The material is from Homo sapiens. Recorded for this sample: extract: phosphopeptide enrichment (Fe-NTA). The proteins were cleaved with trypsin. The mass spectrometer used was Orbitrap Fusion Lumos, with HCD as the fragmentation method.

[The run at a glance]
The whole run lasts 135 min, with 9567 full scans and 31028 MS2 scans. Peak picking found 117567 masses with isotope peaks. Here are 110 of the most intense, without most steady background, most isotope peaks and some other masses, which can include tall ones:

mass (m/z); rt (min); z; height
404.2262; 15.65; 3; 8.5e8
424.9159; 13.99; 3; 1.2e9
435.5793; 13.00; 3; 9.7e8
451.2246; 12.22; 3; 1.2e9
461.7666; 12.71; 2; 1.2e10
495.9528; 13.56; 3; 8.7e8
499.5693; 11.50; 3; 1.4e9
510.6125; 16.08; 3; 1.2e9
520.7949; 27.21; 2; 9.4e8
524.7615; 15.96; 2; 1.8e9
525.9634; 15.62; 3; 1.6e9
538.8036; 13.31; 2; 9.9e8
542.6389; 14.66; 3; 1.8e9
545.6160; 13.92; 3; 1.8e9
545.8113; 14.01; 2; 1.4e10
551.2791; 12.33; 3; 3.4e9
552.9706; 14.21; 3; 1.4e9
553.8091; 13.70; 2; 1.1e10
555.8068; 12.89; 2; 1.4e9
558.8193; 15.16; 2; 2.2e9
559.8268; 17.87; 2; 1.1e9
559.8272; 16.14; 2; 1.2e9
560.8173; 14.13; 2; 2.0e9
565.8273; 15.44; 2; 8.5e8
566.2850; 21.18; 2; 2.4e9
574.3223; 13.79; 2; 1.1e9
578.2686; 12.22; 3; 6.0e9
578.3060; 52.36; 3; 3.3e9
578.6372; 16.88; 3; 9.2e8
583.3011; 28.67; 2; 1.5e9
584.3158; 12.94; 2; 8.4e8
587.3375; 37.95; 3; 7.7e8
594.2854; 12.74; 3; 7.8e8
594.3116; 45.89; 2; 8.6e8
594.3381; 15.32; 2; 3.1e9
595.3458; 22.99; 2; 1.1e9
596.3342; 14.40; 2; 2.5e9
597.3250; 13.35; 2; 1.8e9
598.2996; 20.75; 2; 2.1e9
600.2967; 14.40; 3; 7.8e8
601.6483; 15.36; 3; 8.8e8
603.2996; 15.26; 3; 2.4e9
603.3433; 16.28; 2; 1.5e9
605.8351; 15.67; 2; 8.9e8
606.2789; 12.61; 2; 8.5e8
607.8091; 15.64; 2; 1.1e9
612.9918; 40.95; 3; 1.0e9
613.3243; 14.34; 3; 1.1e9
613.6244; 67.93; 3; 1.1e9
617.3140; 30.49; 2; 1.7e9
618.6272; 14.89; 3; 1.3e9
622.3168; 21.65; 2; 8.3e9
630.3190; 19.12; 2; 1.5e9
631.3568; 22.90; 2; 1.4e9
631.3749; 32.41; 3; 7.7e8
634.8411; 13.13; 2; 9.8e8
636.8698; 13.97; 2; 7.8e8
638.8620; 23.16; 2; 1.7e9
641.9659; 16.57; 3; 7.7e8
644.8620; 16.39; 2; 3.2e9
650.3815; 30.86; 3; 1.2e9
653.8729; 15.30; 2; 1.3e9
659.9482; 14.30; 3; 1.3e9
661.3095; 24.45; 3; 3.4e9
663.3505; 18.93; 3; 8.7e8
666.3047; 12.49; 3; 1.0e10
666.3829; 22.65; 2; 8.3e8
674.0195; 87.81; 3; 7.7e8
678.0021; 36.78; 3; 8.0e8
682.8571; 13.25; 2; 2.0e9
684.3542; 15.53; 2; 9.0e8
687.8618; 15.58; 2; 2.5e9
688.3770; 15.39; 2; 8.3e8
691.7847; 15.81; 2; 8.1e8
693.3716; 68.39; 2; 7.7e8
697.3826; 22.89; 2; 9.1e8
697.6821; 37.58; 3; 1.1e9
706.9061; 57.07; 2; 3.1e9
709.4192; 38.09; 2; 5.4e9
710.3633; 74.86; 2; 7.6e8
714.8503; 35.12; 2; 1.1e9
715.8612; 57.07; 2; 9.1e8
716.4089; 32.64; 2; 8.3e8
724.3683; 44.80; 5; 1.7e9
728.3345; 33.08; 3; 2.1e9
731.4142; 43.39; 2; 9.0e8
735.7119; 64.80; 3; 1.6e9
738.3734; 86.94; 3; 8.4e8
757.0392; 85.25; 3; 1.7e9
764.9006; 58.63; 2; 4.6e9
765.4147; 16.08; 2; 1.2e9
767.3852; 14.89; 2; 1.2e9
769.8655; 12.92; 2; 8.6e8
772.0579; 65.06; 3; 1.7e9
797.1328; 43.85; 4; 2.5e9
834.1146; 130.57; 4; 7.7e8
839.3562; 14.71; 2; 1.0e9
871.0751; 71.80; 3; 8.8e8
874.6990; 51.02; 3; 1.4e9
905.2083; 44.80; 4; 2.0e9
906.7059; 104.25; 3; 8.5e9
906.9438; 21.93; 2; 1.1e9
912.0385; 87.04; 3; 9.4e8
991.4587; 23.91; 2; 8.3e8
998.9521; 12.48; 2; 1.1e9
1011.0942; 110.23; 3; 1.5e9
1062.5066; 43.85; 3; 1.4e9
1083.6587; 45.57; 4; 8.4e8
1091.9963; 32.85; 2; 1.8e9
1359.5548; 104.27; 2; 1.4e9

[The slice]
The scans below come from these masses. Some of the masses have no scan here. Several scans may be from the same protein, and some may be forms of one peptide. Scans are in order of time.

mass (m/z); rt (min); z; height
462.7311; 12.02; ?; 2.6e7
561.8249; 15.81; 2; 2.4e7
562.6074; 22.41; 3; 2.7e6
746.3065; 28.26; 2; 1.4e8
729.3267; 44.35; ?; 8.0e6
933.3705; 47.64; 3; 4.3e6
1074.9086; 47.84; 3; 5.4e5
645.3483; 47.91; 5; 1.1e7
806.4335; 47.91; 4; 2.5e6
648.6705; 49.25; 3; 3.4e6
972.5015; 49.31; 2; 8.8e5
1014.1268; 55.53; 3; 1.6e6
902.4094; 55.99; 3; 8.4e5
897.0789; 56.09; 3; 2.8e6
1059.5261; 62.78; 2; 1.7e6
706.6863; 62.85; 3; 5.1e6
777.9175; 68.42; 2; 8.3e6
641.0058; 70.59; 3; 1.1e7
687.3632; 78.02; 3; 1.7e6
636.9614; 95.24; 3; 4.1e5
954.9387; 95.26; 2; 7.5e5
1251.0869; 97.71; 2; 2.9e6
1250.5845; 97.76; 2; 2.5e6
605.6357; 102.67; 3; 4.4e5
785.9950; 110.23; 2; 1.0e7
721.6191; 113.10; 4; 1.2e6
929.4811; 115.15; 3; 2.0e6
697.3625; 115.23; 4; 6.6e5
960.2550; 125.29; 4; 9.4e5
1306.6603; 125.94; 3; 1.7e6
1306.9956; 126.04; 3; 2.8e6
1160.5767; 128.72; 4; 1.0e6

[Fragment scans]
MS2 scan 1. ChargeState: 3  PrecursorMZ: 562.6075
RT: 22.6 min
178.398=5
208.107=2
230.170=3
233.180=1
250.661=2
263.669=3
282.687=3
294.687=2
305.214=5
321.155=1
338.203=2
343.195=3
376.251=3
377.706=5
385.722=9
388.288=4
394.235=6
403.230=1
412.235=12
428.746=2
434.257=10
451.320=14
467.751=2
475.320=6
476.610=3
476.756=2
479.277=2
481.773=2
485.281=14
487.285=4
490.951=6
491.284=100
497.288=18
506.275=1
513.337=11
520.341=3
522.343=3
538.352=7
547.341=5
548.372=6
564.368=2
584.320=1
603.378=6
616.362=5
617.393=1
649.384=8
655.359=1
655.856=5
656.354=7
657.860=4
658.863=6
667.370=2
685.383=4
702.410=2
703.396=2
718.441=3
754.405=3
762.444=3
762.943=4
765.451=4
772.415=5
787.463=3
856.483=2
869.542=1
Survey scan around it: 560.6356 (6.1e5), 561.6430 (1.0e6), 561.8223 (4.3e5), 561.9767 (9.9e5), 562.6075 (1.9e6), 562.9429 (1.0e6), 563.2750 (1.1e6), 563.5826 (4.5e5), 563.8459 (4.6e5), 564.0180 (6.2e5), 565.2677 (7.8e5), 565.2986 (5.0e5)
Peptide: no confident match

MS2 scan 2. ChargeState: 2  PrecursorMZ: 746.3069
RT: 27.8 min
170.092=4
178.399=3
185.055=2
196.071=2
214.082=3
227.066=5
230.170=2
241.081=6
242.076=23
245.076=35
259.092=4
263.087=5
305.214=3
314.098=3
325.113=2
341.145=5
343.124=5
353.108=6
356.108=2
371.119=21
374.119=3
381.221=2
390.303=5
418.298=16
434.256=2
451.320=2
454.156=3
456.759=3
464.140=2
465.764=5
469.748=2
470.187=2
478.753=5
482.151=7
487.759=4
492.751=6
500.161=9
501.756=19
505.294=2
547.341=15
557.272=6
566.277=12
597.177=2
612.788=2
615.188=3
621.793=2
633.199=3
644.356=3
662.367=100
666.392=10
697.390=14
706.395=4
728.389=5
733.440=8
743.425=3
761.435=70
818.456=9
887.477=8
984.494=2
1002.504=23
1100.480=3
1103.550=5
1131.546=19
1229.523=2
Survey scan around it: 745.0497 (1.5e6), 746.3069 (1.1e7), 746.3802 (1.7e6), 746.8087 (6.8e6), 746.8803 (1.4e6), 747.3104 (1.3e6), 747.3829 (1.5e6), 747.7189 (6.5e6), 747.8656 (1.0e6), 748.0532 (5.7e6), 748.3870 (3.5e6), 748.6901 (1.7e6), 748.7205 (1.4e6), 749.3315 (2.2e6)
Peptide: unassigned

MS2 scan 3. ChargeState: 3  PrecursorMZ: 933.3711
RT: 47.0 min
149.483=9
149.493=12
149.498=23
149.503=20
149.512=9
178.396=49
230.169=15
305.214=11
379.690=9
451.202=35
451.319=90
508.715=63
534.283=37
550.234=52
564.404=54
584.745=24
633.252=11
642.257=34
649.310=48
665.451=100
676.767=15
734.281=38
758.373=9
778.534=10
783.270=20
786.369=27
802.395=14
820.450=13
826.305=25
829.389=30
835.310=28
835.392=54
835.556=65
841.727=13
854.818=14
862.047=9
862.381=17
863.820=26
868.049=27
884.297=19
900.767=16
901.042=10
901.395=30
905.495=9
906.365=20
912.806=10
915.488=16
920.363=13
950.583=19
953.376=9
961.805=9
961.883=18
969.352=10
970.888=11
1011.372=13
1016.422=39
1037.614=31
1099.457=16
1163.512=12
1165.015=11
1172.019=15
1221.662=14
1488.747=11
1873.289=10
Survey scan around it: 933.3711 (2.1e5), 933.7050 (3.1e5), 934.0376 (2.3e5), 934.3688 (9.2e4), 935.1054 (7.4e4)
Peptide: (tmtpro)-GGDDHDDT(ph)S(ph)DS(ph)DSDGLTLK(tmtpro)
Probability correct: 90%
Other candidates: nothing close
Assignments:
tag ion	305.214
b6++	451.202
y1	451.319
b7++	508.715
b3	534.283
b8-H3PO4++	550.234
y2	564.404
b4	649.310
y3	665.451
a5	758.373
y4	778.534
b5	786.369
y5	835.556
b6	901.395
y6	950.583
b15-H3PO4++	961.805
b7	1016.422
y7	1037.614
b8-H3PO4	1099.457
y9-H3PO4	1221.662

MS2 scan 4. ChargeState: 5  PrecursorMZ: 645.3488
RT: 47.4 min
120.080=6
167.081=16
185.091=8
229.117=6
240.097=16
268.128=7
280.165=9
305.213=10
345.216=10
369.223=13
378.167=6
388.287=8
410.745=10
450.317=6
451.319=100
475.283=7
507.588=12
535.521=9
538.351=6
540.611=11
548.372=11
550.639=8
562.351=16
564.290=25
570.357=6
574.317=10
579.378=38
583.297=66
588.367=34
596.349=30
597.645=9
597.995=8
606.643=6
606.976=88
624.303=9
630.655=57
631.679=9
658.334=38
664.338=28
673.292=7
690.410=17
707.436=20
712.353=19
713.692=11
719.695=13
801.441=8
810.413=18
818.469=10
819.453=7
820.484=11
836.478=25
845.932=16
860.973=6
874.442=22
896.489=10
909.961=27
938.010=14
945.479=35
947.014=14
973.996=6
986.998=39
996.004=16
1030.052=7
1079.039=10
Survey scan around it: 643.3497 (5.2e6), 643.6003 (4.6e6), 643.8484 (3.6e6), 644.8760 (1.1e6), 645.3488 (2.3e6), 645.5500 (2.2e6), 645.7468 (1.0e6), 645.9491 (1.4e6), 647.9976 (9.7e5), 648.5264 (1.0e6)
Peptide: (tmtpro)-RNS(ph)VERPAEPVAGAATPSLVEQQK(tmtpro)
Probability correct: 99%
Other candidates: nothing close
Assignments:
internal PS-H2O	167.081
internal PS	185.091
internal VE	229.117
tag ion	305.213
y1	451.319
b10+++	507.588
b11+++	540.611
y2-NH3	562.351
b12+++	564.290
y2	579.378
b13+++	583.297
b14+++	606.976
b15+++	630.655
b16+++	664.338
y3-NH3	690.410
y3	707.436
b9++	712.353
b11++	810.413
y4-H2O	818.469
y4-NH3	819.453
y4	836.478
b12++	845.932
b14-H3PO4++	860.973
b13++	874.442
b15-H3PO4++	896.489
b14++	909.961
b15++	945.479
b16-H3PO4++	947.014
b16-H2O++	986.998
b16++	996.004
b18-H2O++	1079.039

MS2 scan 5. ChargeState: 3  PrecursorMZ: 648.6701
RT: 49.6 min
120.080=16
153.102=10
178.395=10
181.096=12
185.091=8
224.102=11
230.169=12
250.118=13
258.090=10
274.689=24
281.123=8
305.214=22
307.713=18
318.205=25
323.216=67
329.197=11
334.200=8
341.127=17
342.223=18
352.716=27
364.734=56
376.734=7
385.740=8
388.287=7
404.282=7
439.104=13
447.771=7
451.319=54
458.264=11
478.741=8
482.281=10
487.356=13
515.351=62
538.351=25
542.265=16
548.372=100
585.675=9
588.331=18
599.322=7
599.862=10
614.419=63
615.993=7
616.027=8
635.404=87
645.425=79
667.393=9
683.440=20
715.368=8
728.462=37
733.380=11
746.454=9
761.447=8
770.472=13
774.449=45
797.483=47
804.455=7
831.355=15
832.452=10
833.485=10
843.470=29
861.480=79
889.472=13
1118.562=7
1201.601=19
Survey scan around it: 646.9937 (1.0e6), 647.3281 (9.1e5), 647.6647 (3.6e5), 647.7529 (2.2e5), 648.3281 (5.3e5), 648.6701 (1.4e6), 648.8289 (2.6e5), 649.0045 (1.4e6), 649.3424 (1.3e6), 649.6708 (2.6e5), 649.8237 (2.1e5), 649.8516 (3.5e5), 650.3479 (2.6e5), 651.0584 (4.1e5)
Peptide: (tmtpro)-PIVC(cam)SPC(cam)T(ph)PPK(tmtpro)
Probability correct: 99%
Other candidates: nothing close
Assignments:
internal SP	185.091
internal PC(cam)	258.090
y2++	274.689
tag ion	305.214
y3++	323.216
y4-H3PO4++	364.734
internal PC(cam)T(ph)	439.104
y1	451.319
a2	487.356
b2	515.351
y6++	542.265
y2	548.372
b3	614.419
y3	645.425
y4-H3PO4	728.462
a4	746.454
b4	774.449
a5	833.485
b5-H2O	843.470
b5	861.480
b7	1118.562
b8-H3PO4	1201.601

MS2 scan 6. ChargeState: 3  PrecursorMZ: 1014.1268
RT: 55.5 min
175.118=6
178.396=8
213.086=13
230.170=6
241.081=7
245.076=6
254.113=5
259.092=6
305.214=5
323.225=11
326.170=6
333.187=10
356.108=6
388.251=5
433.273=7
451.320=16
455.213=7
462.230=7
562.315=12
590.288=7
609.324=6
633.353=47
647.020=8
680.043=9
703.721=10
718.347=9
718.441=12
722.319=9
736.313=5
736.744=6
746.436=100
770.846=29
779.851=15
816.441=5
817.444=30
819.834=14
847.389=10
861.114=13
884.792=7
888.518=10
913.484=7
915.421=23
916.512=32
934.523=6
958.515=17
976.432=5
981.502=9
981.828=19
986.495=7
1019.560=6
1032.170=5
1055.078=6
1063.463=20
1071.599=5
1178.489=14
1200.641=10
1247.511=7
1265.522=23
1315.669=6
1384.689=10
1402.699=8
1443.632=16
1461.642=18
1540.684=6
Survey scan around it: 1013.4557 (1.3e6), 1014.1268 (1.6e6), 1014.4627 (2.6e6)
Peptide: (tmtpro)-QEAIPDLEDSPPVS(ph)DSEEQQESAR
Probability correct: 65%
Other candidates: (tmtpro)-QEAIPDLEDS(ph)PPVSDSEEQQESAR, probability 35%
Too few site-determining ions to place the modification firmly.
Assignments (best match):
y1	175.118
internal PD	213.086
internal EE-H2O	241.081
internal ED	245.076
internal EE	259.092
tag ion	305.214
internal IPD	326.170
y3	333.187
b1	433.273
internal PDLE	455.213
y4	462.230
b2	562.315
y5	590.288
b3	633.353
y6	718.347
a4	718.441
y13-H3PO4++	722.319
b4	746.436
y14-H3PO4++	770.846
y14++	819.834
y7	847.389
b6	958.515
y8	976.432
y9	1063.463
b7	1071.599
y10	1178.489
b8	1200.641
y11-H3PO4	1247.511
b9	1315.669
b10-H2O	1384.689
b10	1402.699
y13-H3PO4	1443.632
y14-H3PO4	1540.684

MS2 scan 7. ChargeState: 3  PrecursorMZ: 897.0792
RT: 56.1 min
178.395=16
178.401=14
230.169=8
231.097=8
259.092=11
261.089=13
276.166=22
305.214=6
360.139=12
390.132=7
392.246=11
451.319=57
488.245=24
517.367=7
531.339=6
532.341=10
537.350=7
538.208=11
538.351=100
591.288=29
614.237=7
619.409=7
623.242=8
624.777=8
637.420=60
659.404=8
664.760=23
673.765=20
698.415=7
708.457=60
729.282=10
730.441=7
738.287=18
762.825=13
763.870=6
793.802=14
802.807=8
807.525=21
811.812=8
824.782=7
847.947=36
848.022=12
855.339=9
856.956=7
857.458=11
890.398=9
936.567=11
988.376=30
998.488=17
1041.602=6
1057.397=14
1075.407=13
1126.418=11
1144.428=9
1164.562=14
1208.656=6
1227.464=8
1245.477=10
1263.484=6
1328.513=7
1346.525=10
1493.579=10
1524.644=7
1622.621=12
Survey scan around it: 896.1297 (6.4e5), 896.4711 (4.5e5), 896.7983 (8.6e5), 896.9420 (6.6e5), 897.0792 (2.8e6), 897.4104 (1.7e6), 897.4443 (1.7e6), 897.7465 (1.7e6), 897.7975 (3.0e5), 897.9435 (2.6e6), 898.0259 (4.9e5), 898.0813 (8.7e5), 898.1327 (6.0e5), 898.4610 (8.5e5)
Peptide: (tmtpro)-C(cam)GS(ph)PSDSSTTEEMEVAVSK(tmtpro)
Probability correct: 98%
Other candidates: nothing close
Assignments:
internal TE	231.097
internal EE	259.092
internal EM	261.089
tag ion	305.214
internal TEE	360.139
internal EEM	390.132
y1	451.319
y2	538.351
b3-H3PO4	591.288
y3-H2O	619.409
y3	637.420
y4	708.457
y5	807.525
b5-H2O	855.339
b6-H3PO4	890.398
y6	936.567
b6	988.376
b7-H2O	1057.397
b7	1075.407
b8-H2O	1144.428
b9-H2O	1245.477
b9	1263.484
b10-H2O	1346.525
b11	1493.579
b12-H3PO4	1524.644
b12	1622.621

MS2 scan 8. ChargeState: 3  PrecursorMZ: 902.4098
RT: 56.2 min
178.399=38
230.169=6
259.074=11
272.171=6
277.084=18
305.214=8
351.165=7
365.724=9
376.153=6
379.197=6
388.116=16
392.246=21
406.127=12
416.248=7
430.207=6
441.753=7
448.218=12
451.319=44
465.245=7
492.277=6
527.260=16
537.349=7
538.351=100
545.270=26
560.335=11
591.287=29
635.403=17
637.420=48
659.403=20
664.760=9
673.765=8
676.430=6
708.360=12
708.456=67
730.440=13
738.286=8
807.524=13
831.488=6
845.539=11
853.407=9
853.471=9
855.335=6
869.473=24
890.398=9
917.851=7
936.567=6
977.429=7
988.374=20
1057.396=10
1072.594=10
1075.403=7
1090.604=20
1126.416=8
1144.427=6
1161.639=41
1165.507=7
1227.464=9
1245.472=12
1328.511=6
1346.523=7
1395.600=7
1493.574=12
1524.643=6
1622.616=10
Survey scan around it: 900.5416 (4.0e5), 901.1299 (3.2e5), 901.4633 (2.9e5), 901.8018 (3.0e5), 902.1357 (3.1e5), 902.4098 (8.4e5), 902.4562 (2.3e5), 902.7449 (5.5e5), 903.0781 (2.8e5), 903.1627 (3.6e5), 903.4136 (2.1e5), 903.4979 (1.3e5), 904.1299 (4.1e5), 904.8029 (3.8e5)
Compared with scan 7, this peptide measures about 15.99 Da heavier. Recurring here: that scan's b11, b12, y1, y2, y3, y4, y5 and y6.
Peptide: (tmtpro)-C(cam)GS(ph)PSDSSTTEEM(ox)EVAVSK(tmtpro)
Probability correct: 98%
Other candidates: nothing close
Assignments:
internal EM(ox)-H2O	259.074
internal EM(ox)	277.084
tag ion	305.214
internal M(ox)EV	376.153
internal EEM(ox)-H2O	388.116
internal EEM(ox)	406.127
y1	451.319
b1	465.245
y2	538.351
b3-H3PO4	591.287
y3	637.420
y4	708.456
y5	807.524
b5-H2O	855.335
b6-H3PO4	890.398
y6	936.567
b7-H3PO4	977.429
b6	988.374
b7-H2O	1057.396
b7	1075.403
b8-H2O	1144.427
b9-H3PO4	1165.507
b9-H2O	1245.472
b10-H2O	1346.523
b11-H3PO4	1395.600
b11	1493.574
b12-H3PO4	1524.643
b12	1622.616

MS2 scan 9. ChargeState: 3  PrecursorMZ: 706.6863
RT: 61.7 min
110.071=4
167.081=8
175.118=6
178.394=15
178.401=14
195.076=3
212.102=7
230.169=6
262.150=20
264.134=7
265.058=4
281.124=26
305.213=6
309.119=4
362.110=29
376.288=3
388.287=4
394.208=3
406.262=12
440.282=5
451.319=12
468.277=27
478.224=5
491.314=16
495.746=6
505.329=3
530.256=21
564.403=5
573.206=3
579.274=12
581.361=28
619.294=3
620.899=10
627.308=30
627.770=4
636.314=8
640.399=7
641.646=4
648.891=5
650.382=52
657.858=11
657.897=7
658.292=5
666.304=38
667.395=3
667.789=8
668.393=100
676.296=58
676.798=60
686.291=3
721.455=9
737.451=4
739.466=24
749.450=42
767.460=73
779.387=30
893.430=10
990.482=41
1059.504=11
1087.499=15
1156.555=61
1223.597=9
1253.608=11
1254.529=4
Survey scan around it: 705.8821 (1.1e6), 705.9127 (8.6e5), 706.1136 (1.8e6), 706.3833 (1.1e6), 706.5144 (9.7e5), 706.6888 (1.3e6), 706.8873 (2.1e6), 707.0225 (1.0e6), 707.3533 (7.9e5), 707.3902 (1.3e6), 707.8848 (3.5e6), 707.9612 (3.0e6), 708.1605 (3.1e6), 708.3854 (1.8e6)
Peptide: (tmtpro)-YLSVPPS(ph)PNISTSESR
Probability correct: 99%
Other candidates: nothing close
Assignments:
y1	175.118
internal PN	212.102
y2	262.150
internal PS(ph)	265.058
tag ion	305.213
internal PPS(ph)	362.110
a1	440.282
b1	468.277
y4	478.224
y9++	495.746
y10-H3PO4++	530.256
internal PPS(ph)PN	573.206
y5	579.274
b2	581.361
y12-H3PO4++	627.308
y11++	627.770
a3	640.399
b3-H2O	650.382
y6	666.304
y12-NH3++	667.789
b3	668.393
y12++	676.296
y12++ isotope	676.798
internal PPS(ph)PNI	686.291
a4	739.466
b4-H2O	749.450
b4	767.460
y7	779.387
y8	893.430
y9	990.482
y10-H3PO4	1059.504
y11-H3PO4	1156.555
y12-H3PO4	1253.608
y11	1254.529

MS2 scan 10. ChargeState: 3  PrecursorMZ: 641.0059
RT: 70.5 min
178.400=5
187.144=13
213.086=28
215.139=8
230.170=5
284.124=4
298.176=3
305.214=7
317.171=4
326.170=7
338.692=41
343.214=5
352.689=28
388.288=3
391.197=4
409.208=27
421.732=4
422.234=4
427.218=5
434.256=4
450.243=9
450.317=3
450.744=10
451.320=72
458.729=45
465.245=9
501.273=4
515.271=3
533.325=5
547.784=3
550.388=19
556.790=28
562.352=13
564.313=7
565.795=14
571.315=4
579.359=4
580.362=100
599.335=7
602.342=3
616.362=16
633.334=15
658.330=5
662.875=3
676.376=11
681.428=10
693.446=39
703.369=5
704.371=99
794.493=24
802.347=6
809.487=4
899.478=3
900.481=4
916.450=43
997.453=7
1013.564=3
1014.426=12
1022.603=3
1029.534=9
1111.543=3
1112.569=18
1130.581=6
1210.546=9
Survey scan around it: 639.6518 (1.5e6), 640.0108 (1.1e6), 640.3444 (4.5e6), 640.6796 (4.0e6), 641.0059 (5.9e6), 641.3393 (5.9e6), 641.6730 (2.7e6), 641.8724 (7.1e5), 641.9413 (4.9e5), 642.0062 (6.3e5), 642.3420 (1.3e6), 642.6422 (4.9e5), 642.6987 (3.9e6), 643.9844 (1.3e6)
Peptide: (tmtpro)-C(cam)VS(ph)APDLTIEK(tmtpro)
Probability correct: 99%
Other candidates: nothing close
Assignments:
internal LT-CO	187.144
internal PD	213.086
internal LT	215.139
internal APD	284.124
tag ion	305.214
internal PDL	326.170
internal PDLT	427.218
y1	451.320
b1	465.245
y2-H2O	562.352
b2	564.313
y2	580.362
b3-H3PO4	633.334
y3	693.446
b4-H3PO4	704.371
y4	794.493
b4	802.347
b6-H3PO4	916.450
b6	1014.426
y6	1022.603
b7-H3PO4	1029.534
b8-H3PO4	1130.581
b8-H2O	1210.546

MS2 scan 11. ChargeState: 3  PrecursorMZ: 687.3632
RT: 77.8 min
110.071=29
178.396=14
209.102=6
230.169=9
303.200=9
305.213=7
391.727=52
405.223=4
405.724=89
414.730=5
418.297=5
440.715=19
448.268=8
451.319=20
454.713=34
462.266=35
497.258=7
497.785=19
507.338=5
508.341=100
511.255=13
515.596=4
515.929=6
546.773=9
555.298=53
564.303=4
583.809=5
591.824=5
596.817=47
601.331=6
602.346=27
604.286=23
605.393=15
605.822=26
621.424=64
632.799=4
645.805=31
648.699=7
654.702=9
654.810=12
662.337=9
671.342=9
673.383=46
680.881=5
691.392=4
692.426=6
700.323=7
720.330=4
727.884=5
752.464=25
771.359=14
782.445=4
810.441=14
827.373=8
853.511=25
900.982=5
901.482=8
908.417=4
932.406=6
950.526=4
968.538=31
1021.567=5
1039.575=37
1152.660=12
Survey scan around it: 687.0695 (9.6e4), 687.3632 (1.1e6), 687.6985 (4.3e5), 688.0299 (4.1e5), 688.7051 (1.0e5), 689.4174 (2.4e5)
Peptide: (tmtpro)-IS(ph)DAHLADTMIGK(tmtpro)
Probability correct: 99%
Other candidates: nothing close
Assignments:
immonium H	110.071
internal AH	209.102
tag ion	305.213
b5-H3PO4++	405.724
b1	418.297
y1	451.319
b5++	454.713
b6-H3PO4++	462.266
b7-H3PO4++	497.785
y2	508.341
b6++	511.255
b7++	546.773
b8-H3PO4++	555.298
b3-H3PO4	602.346
b8++	604.286
b9-H3PO4++	605.822
y3	621.424
b9-H2O++	645.805
p-H3PO4+++	654.702
b9++	654.810
b10-H3PO4++	671.342
b4-H3PO4	673.383
y10++	680.881
b3	700.323
b10++	720.330
b11-H3PO4++	727.884
y4	752.464
b4	771.359
b5-H3PO4	810.441
y5	853.511
b5	908.417
y6-H2O	950.526
y6	968.538
y7-H2O	1021.567
y7	1039.575
y8	1152.660

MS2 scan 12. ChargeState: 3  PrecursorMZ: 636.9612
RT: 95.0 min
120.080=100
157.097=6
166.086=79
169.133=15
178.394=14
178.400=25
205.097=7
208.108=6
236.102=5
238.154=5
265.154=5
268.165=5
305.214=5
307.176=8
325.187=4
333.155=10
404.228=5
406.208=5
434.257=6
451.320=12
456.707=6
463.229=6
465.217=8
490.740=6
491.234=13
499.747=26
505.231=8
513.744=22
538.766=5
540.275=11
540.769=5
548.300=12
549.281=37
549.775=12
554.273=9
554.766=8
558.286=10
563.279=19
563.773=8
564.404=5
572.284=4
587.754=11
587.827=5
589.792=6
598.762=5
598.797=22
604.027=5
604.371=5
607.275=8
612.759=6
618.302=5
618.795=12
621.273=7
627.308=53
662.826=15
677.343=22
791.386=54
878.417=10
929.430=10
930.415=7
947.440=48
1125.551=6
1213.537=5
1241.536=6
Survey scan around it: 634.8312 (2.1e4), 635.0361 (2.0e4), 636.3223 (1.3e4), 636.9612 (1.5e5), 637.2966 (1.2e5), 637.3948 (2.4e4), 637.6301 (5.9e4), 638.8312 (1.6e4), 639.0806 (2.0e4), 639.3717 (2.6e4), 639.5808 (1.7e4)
Peptide: (tmtpro)-ENENSS(ph)PVAGAFGVF
Probability correct: 98%
Other candidates: nothing close
Assignments:
immonium F	120.080
y1	166.086
y2	265.154
internal PVA	268.165
tag ion	305.214
internal PVAG	325.187
internal GAFG	333.155
b1	434.257
b2	548.300
b3	677.343
b4	791.386
b5	878.417
b6-H3PO4	947.440
a8	1213.537
b8	1241.536

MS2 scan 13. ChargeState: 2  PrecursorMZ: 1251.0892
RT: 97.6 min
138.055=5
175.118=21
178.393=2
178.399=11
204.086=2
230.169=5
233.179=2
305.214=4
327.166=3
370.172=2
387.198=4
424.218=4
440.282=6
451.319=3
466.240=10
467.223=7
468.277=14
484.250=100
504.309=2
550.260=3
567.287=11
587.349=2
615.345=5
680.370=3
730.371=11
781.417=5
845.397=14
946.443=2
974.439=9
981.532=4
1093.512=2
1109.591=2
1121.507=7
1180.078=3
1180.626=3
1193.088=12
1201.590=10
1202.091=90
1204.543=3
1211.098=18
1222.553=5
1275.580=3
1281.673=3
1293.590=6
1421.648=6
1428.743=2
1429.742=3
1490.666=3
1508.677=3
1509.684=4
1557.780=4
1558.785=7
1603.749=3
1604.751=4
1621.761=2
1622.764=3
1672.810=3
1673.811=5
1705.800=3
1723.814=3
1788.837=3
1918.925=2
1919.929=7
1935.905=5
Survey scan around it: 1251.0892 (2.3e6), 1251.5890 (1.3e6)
Peptide: (tmtpro)-YFDDEFTAQSITIT(ph)PPDR selected as M+1
Probability correct: 99%
Other candidates: nothing close
Assignments:
y1	175.118
tag ion	305.214
y3-NH3	370.172
y3	387.198
a1	440.282
y4-H2O	466.240
y4-NH3	467.223
b1	468.277
y4	484.250
y5-H3PO4	567.287
a2	587.349
b2	615.345
y6-H3PO4	680.370
b3	730.371
y7-H3PO4	781.417
b4	845.397
a5	946.443
b5	974.439
y9-H3PO4	981.532
a6	1093.512
y10-H3PO4	1109.591
b6	1121.507
y11-H3PO4	1180.626
p-H3PO4++	1201.590
p-H3PO4++ isotope	1202.091
b7-H2O	1204.543
b7	1222.553
b8-H2O	1275.580
y12-H3PO4	1281.673
b8	1293.590
b9	1421.648
y13-H3PO4	1428.743
y13-H3PO4 isotope	1429.742
b10-H2O	1490.666
b10	1508.677
y13-NH3	1509.684
y14-H3PO4	1557.780
y14-H3PO4 isotope	1558.785
b11-H2O	1603.749
b11-NH3	1604.751
b11	1621.761
b11 isotope	1622.764
y15-H3PO4	1672.810
y15-H3PO4 isotope	1673.811
b12-NH3	1705.800
b14-H3PO4	1918.925
b14-H3PO4 isotope	1919.929

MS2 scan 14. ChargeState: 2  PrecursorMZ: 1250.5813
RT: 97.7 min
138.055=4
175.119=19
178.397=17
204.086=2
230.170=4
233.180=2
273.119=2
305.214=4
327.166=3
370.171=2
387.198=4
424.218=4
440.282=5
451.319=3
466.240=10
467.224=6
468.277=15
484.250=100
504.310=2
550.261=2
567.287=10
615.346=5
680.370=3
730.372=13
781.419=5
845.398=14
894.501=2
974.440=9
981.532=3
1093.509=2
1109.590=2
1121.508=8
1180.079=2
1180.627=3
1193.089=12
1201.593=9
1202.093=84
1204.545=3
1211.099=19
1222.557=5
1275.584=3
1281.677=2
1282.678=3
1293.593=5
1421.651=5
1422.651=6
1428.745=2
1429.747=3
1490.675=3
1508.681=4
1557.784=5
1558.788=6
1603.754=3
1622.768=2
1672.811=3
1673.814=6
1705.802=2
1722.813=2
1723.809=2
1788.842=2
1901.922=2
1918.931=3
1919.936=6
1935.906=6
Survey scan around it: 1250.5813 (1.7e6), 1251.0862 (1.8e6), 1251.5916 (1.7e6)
Peptide: (tmtpro)-YFDDEFTAQSITIT(ph)PPDR
Probability correct: 99%
Other candidates: nothing close
Assignments:
y1	175.119
y2-NH3	273.119
tag ion	305.214
y3-NH3	370.171
y3	387.198
a1	440.282
y4-H2O	466.240
y4-NH3	467.224
b1	468.277
y4	484.250
y5-H3PO4	567.287
b2	615.346
y6-H3PO4	680.370
b3	730.372
y7-H3PO4	781.419
b4	845.398
y8-H3PO4	894.501
b5	974.440
y9-H3PO4	981.532
a6	1093.509
y10-H3PO4	1109.590
b6	1121.508
y11-H3PO4	1180.627
p-H3PO4++	1201.593
b7-H2O	1204.545
b7	1222.557
b8-H2O	1275.584
y12-H3PO4	1281.677
y12-H3PO4 isotope	1282.678
b8	1293.593
b9	1421.651
b9 isotope	1422.651
y13-H3PO4	1428.745
y13-H3PO4 isotope	1429.747
b10-H2O	1490.675
b10	1508.681
y14-H3PO4	1557.784
y14-H3PO4 isotope	1558.788
b11-H2O	1603.754
y15-H3PO4	1672.811
b12-NH3	1705.802
b12	1722.813
b12 isotope	1723.809
b14-H3PO4	1918.931
b14-H3PO4 isotope	1919.936

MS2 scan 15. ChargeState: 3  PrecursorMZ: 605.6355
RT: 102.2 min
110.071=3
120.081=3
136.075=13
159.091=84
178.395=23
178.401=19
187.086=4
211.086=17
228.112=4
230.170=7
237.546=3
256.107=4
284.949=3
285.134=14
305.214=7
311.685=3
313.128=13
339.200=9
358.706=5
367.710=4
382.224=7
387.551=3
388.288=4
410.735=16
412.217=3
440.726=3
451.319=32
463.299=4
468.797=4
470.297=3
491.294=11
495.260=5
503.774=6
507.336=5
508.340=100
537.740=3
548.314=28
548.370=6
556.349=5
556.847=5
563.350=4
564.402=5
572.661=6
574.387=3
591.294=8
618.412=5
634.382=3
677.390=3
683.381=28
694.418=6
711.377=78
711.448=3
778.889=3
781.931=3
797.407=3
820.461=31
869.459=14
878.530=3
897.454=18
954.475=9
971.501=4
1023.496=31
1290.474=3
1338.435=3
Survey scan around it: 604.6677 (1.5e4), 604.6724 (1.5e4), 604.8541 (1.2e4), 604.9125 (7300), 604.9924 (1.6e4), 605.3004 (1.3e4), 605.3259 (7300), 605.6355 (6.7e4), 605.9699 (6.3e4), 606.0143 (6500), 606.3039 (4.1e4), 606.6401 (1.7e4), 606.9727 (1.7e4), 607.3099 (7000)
Peptide: (tmtpro)-WGYWGS(ph)WGK(tmtpro)
Probability correct: 99%
Other candidates: nothing close
Assignments:
immonium Y	136.075
immonium W	159.091
tag ion	305.214
y3-NH3++	339.200
y4-H3PO4++	382.224
y5-H3PO4++	410.735
y1	451.319
a1	463.299
b1	491.294
y6-H3PO4++	503.774
y2	508.340
b2	548.314
y3-NH3	677.390
a3	683.381
y3	694.418
b3	711.377
y5-H3PO4	820.461
a4	869.459
b4	897.454
b5	954.475
b6-H3PO4	1023.496

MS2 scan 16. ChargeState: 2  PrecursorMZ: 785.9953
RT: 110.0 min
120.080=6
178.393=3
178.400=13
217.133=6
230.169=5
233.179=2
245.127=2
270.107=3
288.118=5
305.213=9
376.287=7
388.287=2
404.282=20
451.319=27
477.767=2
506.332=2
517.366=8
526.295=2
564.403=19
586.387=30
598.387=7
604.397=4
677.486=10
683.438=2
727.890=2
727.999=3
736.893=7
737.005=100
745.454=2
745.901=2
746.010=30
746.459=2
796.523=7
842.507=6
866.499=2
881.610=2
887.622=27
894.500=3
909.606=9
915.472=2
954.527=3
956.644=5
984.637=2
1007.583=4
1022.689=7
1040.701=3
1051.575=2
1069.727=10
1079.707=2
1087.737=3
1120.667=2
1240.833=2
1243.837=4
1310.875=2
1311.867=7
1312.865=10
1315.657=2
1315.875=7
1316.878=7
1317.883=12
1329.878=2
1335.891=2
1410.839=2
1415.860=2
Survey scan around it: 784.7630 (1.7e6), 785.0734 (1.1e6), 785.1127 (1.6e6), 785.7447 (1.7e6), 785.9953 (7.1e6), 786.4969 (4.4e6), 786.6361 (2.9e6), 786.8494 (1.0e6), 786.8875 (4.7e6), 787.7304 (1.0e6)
Peptide: (tmtpro)-VLS(ph)PLIIK(tmtpro)
Probability correct: 99%
Other candidates: nothing close
Assignments:
tag ion	305.213
a1	376.287
b1	404.282
y1	451.319
b2	517.366
y2	564.403
b3-H3PO4	586.387
y3	677.486
b4-H3PO4	683.438
p-H3PO4++	737.005
b5-H3PO4	796.523
y5	887.622
b5	894.500
b6-H3PO4	909.606
y6-H3PO4	956.644
b6	1007.583
b7-H3PO4	1022.689
y7-H3PO4	1069.727
b7	1120.667

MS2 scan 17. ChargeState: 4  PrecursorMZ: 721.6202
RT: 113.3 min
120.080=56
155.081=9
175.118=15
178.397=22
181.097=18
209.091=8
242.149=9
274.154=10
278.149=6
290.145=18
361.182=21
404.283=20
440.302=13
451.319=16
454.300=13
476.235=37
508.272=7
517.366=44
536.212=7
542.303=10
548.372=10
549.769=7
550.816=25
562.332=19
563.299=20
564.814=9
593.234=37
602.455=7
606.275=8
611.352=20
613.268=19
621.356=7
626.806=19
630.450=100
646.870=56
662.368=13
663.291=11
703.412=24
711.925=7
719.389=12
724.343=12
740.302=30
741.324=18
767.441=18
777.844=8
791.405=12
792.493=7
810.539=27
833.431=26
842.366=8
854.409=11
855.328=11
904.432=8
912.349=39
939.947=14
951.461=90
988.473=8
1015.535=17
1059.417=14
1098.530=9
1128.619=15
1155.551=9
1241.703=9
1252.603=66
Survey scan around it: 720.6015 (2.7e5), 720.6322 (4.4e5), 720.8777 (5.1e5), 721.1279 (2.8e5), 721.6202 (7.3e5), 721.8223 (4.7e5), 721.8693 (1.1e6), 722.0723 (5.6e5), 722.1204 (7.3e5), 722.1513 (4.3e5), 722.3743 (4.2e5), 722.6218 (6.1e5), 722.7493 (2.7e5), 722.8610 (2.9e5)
Peptide: (tmtpro)-VLLPT(ph)PPC(cam)GALQPGFPLQHDGER
Probability correct: 99%
Other candidates: nothing close
Assignments:
immonium F	120.080
internal PG	155.081
y1	175.118
y3++	181.097
internal LQ	242.149
y3	361.182
b1	404.283
y8++	476.235
b2	517.366
y9++	549.769
a3	602.455
y5	613.268
y11++	626.806
b3	630.450
y6	741.324
b5-H3PO4	810.539
y7	854.409
y17++	939.947
y8	951.461
y18++	988.473
y9	1098.530
y10	1155.551
y11	1252.603

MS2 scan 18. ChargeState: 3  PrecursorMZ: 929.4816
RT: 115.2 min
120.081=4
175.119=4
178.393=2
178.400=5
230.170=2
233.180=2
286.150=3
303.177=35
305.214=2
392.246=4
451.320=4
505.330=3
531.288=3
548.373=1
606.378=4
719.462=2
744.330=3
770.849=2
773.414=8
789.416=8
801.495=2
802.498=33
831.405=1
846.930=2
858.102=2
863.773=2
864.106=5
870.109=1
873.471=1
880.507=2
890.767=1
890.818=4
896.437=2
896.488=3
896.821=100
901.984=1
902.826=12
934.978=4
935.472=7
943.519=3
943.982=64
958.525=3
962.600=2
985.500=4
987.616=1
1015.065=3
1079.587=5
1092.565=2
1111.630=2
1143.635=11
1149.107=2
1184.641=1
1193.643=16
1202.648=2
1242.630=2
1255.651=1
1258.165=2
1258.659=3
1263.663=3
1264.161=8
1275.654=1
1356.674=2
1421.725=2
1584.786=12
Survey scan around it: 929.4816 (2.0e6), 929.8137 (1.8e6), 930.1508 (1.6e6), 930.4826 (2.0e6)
Peptide: (tmtpro)-SITIT(ph)PPDRYDSLGLLELDQR
Probability correct: 99%
Other candidates: nothing close
Assignments:
y1	175.119
y2-NH3	286.150
y2	303.177
tag ion	305.214
b1	392.246
b2	505.330
y4	531.288
b3	606.378
b4	719.462
internal PPDRYD	744.330
y6	773.414
y13++	789.416
b5-H3PO4	802.498
y14++	846.930
b13-H3PO4++	873.471
p-H3PO4+++	896.821
b14-H3PO4++	901.984
y16-H2O++	934.978
y16-NH3++	935.472
y8	943.519
y16++	943.982
b15-H3PO4++	958.525
y17-H3PO4++	985.500
b16-H3PO4++	1015.065
b17-H3PO4++	1079.587
y19-H3PO4++	1092.565
b8-H3PO4	1111.630
y10	1143.635
y20-H3PO4++	1149.107
b19-H3PO4++	1193.643
b19++	1242.630
y11	1258.659
y12	1421.725

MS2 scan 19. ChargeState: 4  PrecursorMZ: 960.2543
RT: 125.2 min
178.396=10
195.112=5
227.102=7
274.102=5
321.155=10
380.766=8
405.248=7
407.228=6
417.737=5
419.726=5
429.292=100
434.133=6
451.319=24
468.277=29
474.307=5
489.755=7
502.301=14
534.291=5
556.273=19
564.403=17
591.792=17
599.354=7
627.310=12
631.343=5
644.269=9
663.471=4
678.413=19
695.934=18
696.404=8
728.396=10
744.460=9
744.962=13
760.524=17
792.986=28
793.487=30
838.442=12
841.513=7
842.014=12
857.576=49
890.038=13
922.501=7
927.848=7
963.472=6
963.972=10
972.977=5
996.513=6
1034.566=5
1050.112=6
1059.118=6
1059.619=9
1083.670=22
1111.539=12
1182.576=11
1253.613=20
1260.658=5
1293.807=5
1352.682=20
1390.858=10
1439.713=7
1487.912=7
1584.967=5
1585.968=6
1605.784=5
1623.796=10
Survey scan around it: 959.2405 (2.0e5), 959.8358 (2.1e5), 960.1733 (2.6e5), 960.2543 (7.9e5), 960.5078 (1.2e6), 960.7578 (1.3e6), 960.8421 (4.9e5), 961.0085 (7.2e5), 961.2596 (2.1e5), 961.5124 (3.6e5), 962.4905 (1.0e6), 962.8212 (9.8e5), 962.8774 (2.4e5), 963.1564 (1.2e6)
Peptide: (tmtpro)-YPLC(cam)SADAAVSTTPPGS(ph)PPPPPPLPEPPVLK(tmtpro)
Probability correct: 45%
Other candidates: (tmtpro)-YPLC(cam)SADAAVSTT(ph)PPGSPPPPPPLPEPPVLK(tmtpro), probability 40%; (tmtpro)-YPLC(cam)SADAAVST(ph)TPPGSPPPPPPLPEPPVLK(tmtpro), probability 10%
Too few site-determining ions to place the modification firmly.
Assignments (best match):
internal PP	195.112
internal PE	227.102
internal SAD	274.102
y4++	380.766
internal PPPL	405.248
y5++	429.292
internal C(cam)SAD	434.133
y1	451.319
b1	468.277
internal PPPPL	502.301
internal PPLPE	534.291
y2	564.403
internal PPPPPL	599.354
internal PPPLPE	631.343
internal PLC(cam)SAD	644.269
y3	663.471
b3	678.413
y10++	695.934
y11++	744.460
y11++ isotope	744.962
y4	760.524
y12++	792.986
y12++ isotope	793.487
b4	838.442
y13++	841.513
y13++ isotope	842.014
y5	857.576
y14++	890.038
b6	996.513
y18-H3PO4++	1050.112
y7	1083.670
b7	1111.539
b8	1182.576
b9	1253.613
y9	1293.807
b10	1352.682
y10	1390.858
b11	1439.713
y11	1487.912
y12	1584.967
y12 isotope	1585.968
b13-H2O	1623.796

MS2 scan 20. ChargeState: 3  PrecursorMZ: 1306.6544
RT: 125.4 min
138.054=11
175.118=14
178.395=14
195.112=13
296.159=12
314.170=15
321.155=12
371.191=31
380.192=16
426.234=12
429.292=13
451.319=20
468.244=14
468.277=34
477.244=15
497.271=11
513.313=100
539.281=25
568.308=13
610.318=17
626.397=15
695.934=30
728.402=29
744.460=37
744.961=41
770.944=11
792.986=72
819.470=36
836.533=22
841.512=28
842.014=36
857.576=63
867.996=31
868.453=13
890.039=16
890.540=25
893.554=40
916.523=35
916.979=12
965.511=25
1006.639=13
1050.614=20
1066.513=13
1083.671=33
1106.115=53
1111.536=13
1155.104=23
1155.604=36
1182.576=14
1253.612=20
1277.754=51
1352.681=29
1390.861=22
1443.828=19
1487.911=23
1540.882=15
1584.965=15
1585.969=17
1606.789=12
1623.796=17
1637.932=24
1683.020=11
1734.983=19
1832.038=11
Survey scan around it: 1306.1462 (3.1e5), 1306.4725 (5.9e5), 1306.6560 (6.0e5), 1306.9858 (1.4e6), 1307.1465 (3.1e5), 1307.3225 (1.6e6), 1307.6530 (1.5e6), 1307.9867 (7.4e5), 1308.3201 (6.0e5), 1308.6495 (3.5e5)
Peptide: (tmtpro)-YPLC(cam)SADAAVSTT(ph)PPGS(ph)PPPPPPLPEPPVLK(tmtpro)
Probability correct: 45%
Other candidates: (tmtpro)-YPLC(cam)SADAAVS(ph)TTPPGS(ph)PPPPPPLPEPPVLK(tmtpro), probability 20%; (tmtpro)-YPLC(cam)SADAAVST(ph)TPPGS(ph)PPPPPPLPEPPVLK(tmtpro), probability 20%
Too few site-determining ions to place the modification firmly.
Assignments (best match):
y5++	429.292
y1	451.319
b1	468.277
y10++	695.934
y11++	744.460
y11++ isotope	744.961
y12++	792.986
y13++	841.512
y13++ isotope	842.014
y5	857.576
y14++	890.039
y14++ isotope	890.540
y7	1083.671
b7	1111.536
b8	1182.576
b9	1253.612
b10	1352.681
y10	1390.861
y11	1487.911
y12	1584.965
y12 isotope	1585.969
b13-H3PO4	1623.796

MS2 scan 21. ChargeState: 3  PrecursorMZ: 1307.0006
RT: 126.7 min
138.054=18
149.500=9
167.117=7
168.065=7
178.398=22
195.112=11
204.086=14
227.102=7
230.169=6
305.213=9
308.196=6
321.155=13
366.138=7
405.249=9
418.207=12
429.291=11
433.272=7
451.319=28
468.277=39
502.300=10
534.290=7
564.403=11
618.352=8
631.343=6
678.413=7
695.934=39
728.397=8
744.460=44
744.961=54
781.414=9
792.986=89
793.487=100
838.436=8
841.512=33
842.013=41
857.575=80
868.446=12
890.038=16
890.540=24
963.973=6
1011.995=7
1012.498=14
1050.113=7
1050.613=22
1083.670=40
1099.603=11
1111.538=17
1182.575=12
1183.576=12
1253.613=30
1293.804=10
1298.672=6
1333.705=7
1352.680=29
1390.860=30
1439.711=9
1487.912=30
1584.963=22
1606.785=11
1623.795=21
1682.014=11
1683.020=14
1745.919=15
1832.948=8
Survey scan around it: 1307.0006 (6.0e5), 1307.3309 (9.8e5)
Peptide: (tmtpro)-YPLC(cam)SADAAVSTT(ph)PPGS(ph)PPPPPPLPEPPVLK(tmtpro) selected as M+1
Probability correct: 75%
Other candidates: (tmtpro)-YPLC(cam)SADAAVST(ph)TPPGS(ph)PPPPPPLPEPPVLK(tmtpro) selected as M+1, probability 20%
Too few site-determining ions to place the modification firmly.
Assignments (best match):
internal PP-CO	167.117
internal PP	195.112
internal PE	227.102
tag ion	305.213
internal PPL	308.196
internal PPPL	405.249
y5++	429.291
y1	451.319
b1	468.277
internal PPPPL	502.300
internal PPLPE	534.290
y2	564.403
internal PPPLPE	631.343
b3	678.413
y10++	695.934
y11++	744.460
y11++ isotope	744.961
y12++	792.986
y12++ isotope	793.487
b4	838.436
y13++	841.512
y13++ isotope	842.013
y5	857.575
y14++	890.038
y14++ isotope	890.540
y18-H3PO4++	1050.113
y18-H3PO4++ isotope	1050.613
y7	1083.670
b7	1111.538
b8	1182.575
b8 isotope	1183.576
b9	1253.613
y9	1293.804
b10	1352.680
y10	1390.860
b11	1439.711
y11	1487.912
y12	1584.963
b13-H3PO4	1623.795
y13	1682.014
y13 isotope	1683.020

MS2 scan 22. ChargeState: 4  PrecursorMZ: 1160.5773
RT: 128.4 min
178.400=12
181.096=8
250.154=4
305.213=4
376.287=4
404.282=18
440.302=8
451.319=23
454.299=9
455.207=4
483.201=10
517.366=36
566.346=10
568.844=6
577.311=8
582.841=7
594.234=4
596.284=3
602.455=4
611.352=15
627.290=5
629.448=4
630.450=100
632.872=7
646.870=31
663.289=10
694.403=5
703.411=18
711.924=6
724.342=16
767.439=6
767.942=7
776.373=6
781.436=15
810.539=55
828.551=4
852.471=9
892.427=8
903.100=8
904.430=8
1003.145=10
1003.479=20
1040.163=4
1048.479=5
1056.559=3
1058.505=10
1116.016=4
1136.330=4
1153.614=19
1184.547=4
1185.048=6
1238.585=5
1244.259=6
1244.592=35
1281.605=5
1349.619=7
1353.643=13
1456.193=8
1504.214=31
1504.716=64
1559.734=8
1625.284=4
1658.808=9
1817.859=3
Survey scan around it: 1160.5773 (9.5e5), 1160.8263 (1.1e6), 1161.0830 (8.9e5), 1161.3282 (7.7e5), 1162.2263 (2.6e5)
Peptide: (tmtpro)-VLLPT(ph)PPC(cam)GALQPGFPLQHDGERDPFTC(cam)PGFASQDK(tmtpro) selected as M+1
Probability correct: 90%
Other candidates: nothing close
Assignments:
tag ion	305.213
a1	376.287
b1	404.282
y1	451.319
internal PPC(cam)GA	483.201
b2	517.366
y2	566.346
y8++	577.311
internal PPC(cam)GAL	596.284
a3	602.455
internal PC(cam)GALQ	627.290
b3	630.450
y3	694.403
y4	781.436
b5-H3PO4	810.539
y5	852.471
y24+++	1003.145
y24+++ isotope	1003.479
y7	1056.559
y16++	1058.505
y17++	1116.016
y8	1153.614
y18++	1184.547
y18++ isotope	1185.048
y31+++	1244.259
y31+++ isotope	1244.592
y21++	1353.643
y24++	1504.214
y24++ isotope	1504.716
y25-NH3++	1559.734
y12	1658.808

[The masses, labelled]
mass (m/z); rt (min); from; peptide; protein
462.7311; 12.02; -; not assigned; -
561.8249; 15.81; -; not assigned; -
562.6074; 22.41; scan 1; not assigned; -
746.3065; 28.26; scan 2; not assigned; -
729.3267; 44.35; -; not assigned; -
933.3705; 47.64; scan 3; (tmtpro)-GGDDHDDT(ph)S(ph)DS(ph)DSDGLTLK(tmtpro); DIDO1
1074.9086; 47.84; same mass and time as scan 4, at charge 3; (tmtpro)-RNS(ph)VERPAEPVAGAATPSLVEQQK(tmtpro); DIDO1
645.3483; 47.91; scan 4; (tmtpro)-RNS(ph)VERPAEPVAGAATPSLVEQQK(tmtpro); DIDO1
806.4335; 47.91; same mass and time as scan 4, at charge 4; (tmtpro)-RNS(ph)VERPAEPVAGAATPSLVEQQK(tmtpro); DIDO1
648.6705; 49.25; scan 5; (tmtpro)-PIVC(cam)SPC(cam)T(ph)PPK(tmtpro); RNF169
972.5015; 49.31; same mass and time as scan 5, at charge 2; (tmtpro)-PIVC(cam)SPC(cam)T(ph)PPK(tmtpro); RNF169
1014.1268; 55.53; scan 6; (tmtpro)-QEAIPDLEDSPPVS(ph)DSEEQQESAR (site uncertain); DIDO1
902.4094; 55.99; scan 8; (tmtpro)-C(cam)GS(ph)PSDSSTTEEM(ox)EVAVSK(tmtpro); AKT2
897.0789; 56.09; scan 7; (tmtpro)-C(cam)GS(ph)PSDSSTTEEMEVAVSK(tmtpro); AKT2
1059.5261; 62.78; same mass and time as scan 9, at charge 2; (tmtpro)-YLSVPPS(ph)PNISTSESR; DIDO1
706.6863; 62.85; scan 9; (tmtpro)-YLSVPPS(ph)PNISTSESR; DIDO1
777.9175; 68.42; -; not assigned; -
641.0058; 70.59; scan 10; (tmtpro)-C(cam)VS(ph)APDLTIEK(tmtpro); RNF169
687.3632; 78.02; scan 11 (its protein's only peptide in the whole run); (tmtpro)-IS(ph)DAHLADTMIGK(tmtpro); SPIN1 (rests on one peptide)
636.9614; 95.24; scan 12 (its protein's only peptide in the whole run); (tmtpro)-ENENSS(ph)PVAGAFGVF; FAM114A2 (rests on one peptide)
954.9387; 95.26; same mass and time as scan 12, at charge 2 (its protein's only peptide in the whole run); (tmtpro)-ENENSS(ph)PVAGAFGVF; FAM114A2 (rests on one peptide)
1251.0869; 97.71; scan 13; (tmtpro)-YFDDEFTAQSITIT(ph)PPDR selected as M+1; AKT2
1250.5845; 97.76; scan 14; (tmtpro)-YFDDEFTAQSITIT(ph)PPDR; AKT2
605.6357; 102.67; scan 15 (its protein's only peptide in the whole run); (tmtpro)-WGYWGS(ph)WGK(tmtpro); FAM114A2 (rests on one peptide)
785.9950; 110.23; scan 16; (tmtpro)-VLS(ph)PLIIK(tmtpro); RNF169
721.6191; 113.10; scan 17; (tmtpro)-VLLPT(ph)PPC(cam)GALQPGFPLQHDGER; DIDO1
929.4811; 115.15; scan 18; (tmtpro)-SITIT(ph)PPDRYDSLGLLELDQR; AKT2
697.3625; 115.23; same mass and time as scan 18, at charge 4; (tmtpro)-SITIT(ph)PPDRYDSLGLLELDQR; AKT2
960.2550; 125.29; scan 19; (tmtpro)-YPLC(cam)SADAAVSTTPPGS(ph)PPPPPPLPEPPVLK(tmtpro) (site uncertain); DIDO1
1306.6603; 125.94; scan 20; (tmtpro)-YPLC(cam)SADAAVSTT(ph)PPGS(ph)PPPPPPLPEPPVLK(tmtpro) (site uncertain); DIDO1
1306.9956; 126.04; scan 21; (tmtpro)-YPLC(cam)SADAAVSTT(ph)PPGS(ph)PPPPPPLPEPPVLK(tmtpro) selected as M+1 (site uncertain); DIDO1
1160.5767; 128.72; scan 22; (tmtpro)-VLLPT(ph)PPC(cam)GALQPGFPLQHDGERDPFTC(cam)PGFASQDK(tmtpro) selected as M+1; DIDO1

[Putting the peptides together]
- Scans 3, 4, 6, 9, 17, 19, 20, 21 and 22: 7 peptides of Death-inducer obliterator 1 (DIDO1, Q9BTC0). These scans cover residues 144-162, 796-819, 1024-1039, 1244-1274, 1454-1477 and 1658-1693 of its 2240 residues.
- Scans 5, 10 and 16: 3 peptides of E3 ubiquitin-protein ligase RNF169 (RNF169, Q8NCN4). These scans cover residues 337-347, 384-394 and 401-408 of its 708 residues.
- Scans 7, 8, 13, 14 and 18: 3 peptides of RAC-beta serine/threonine-protein kinase (AKT2, P31751). These scans cover residues 124-142 and 438-467 of its 481 residues.
- Scans 12 and 15: 2 peptides of Protein FAM114A2 (FAM114A2, Q9NRY5). These scans cover residues 82-90 and 141-155 of its 505 residues.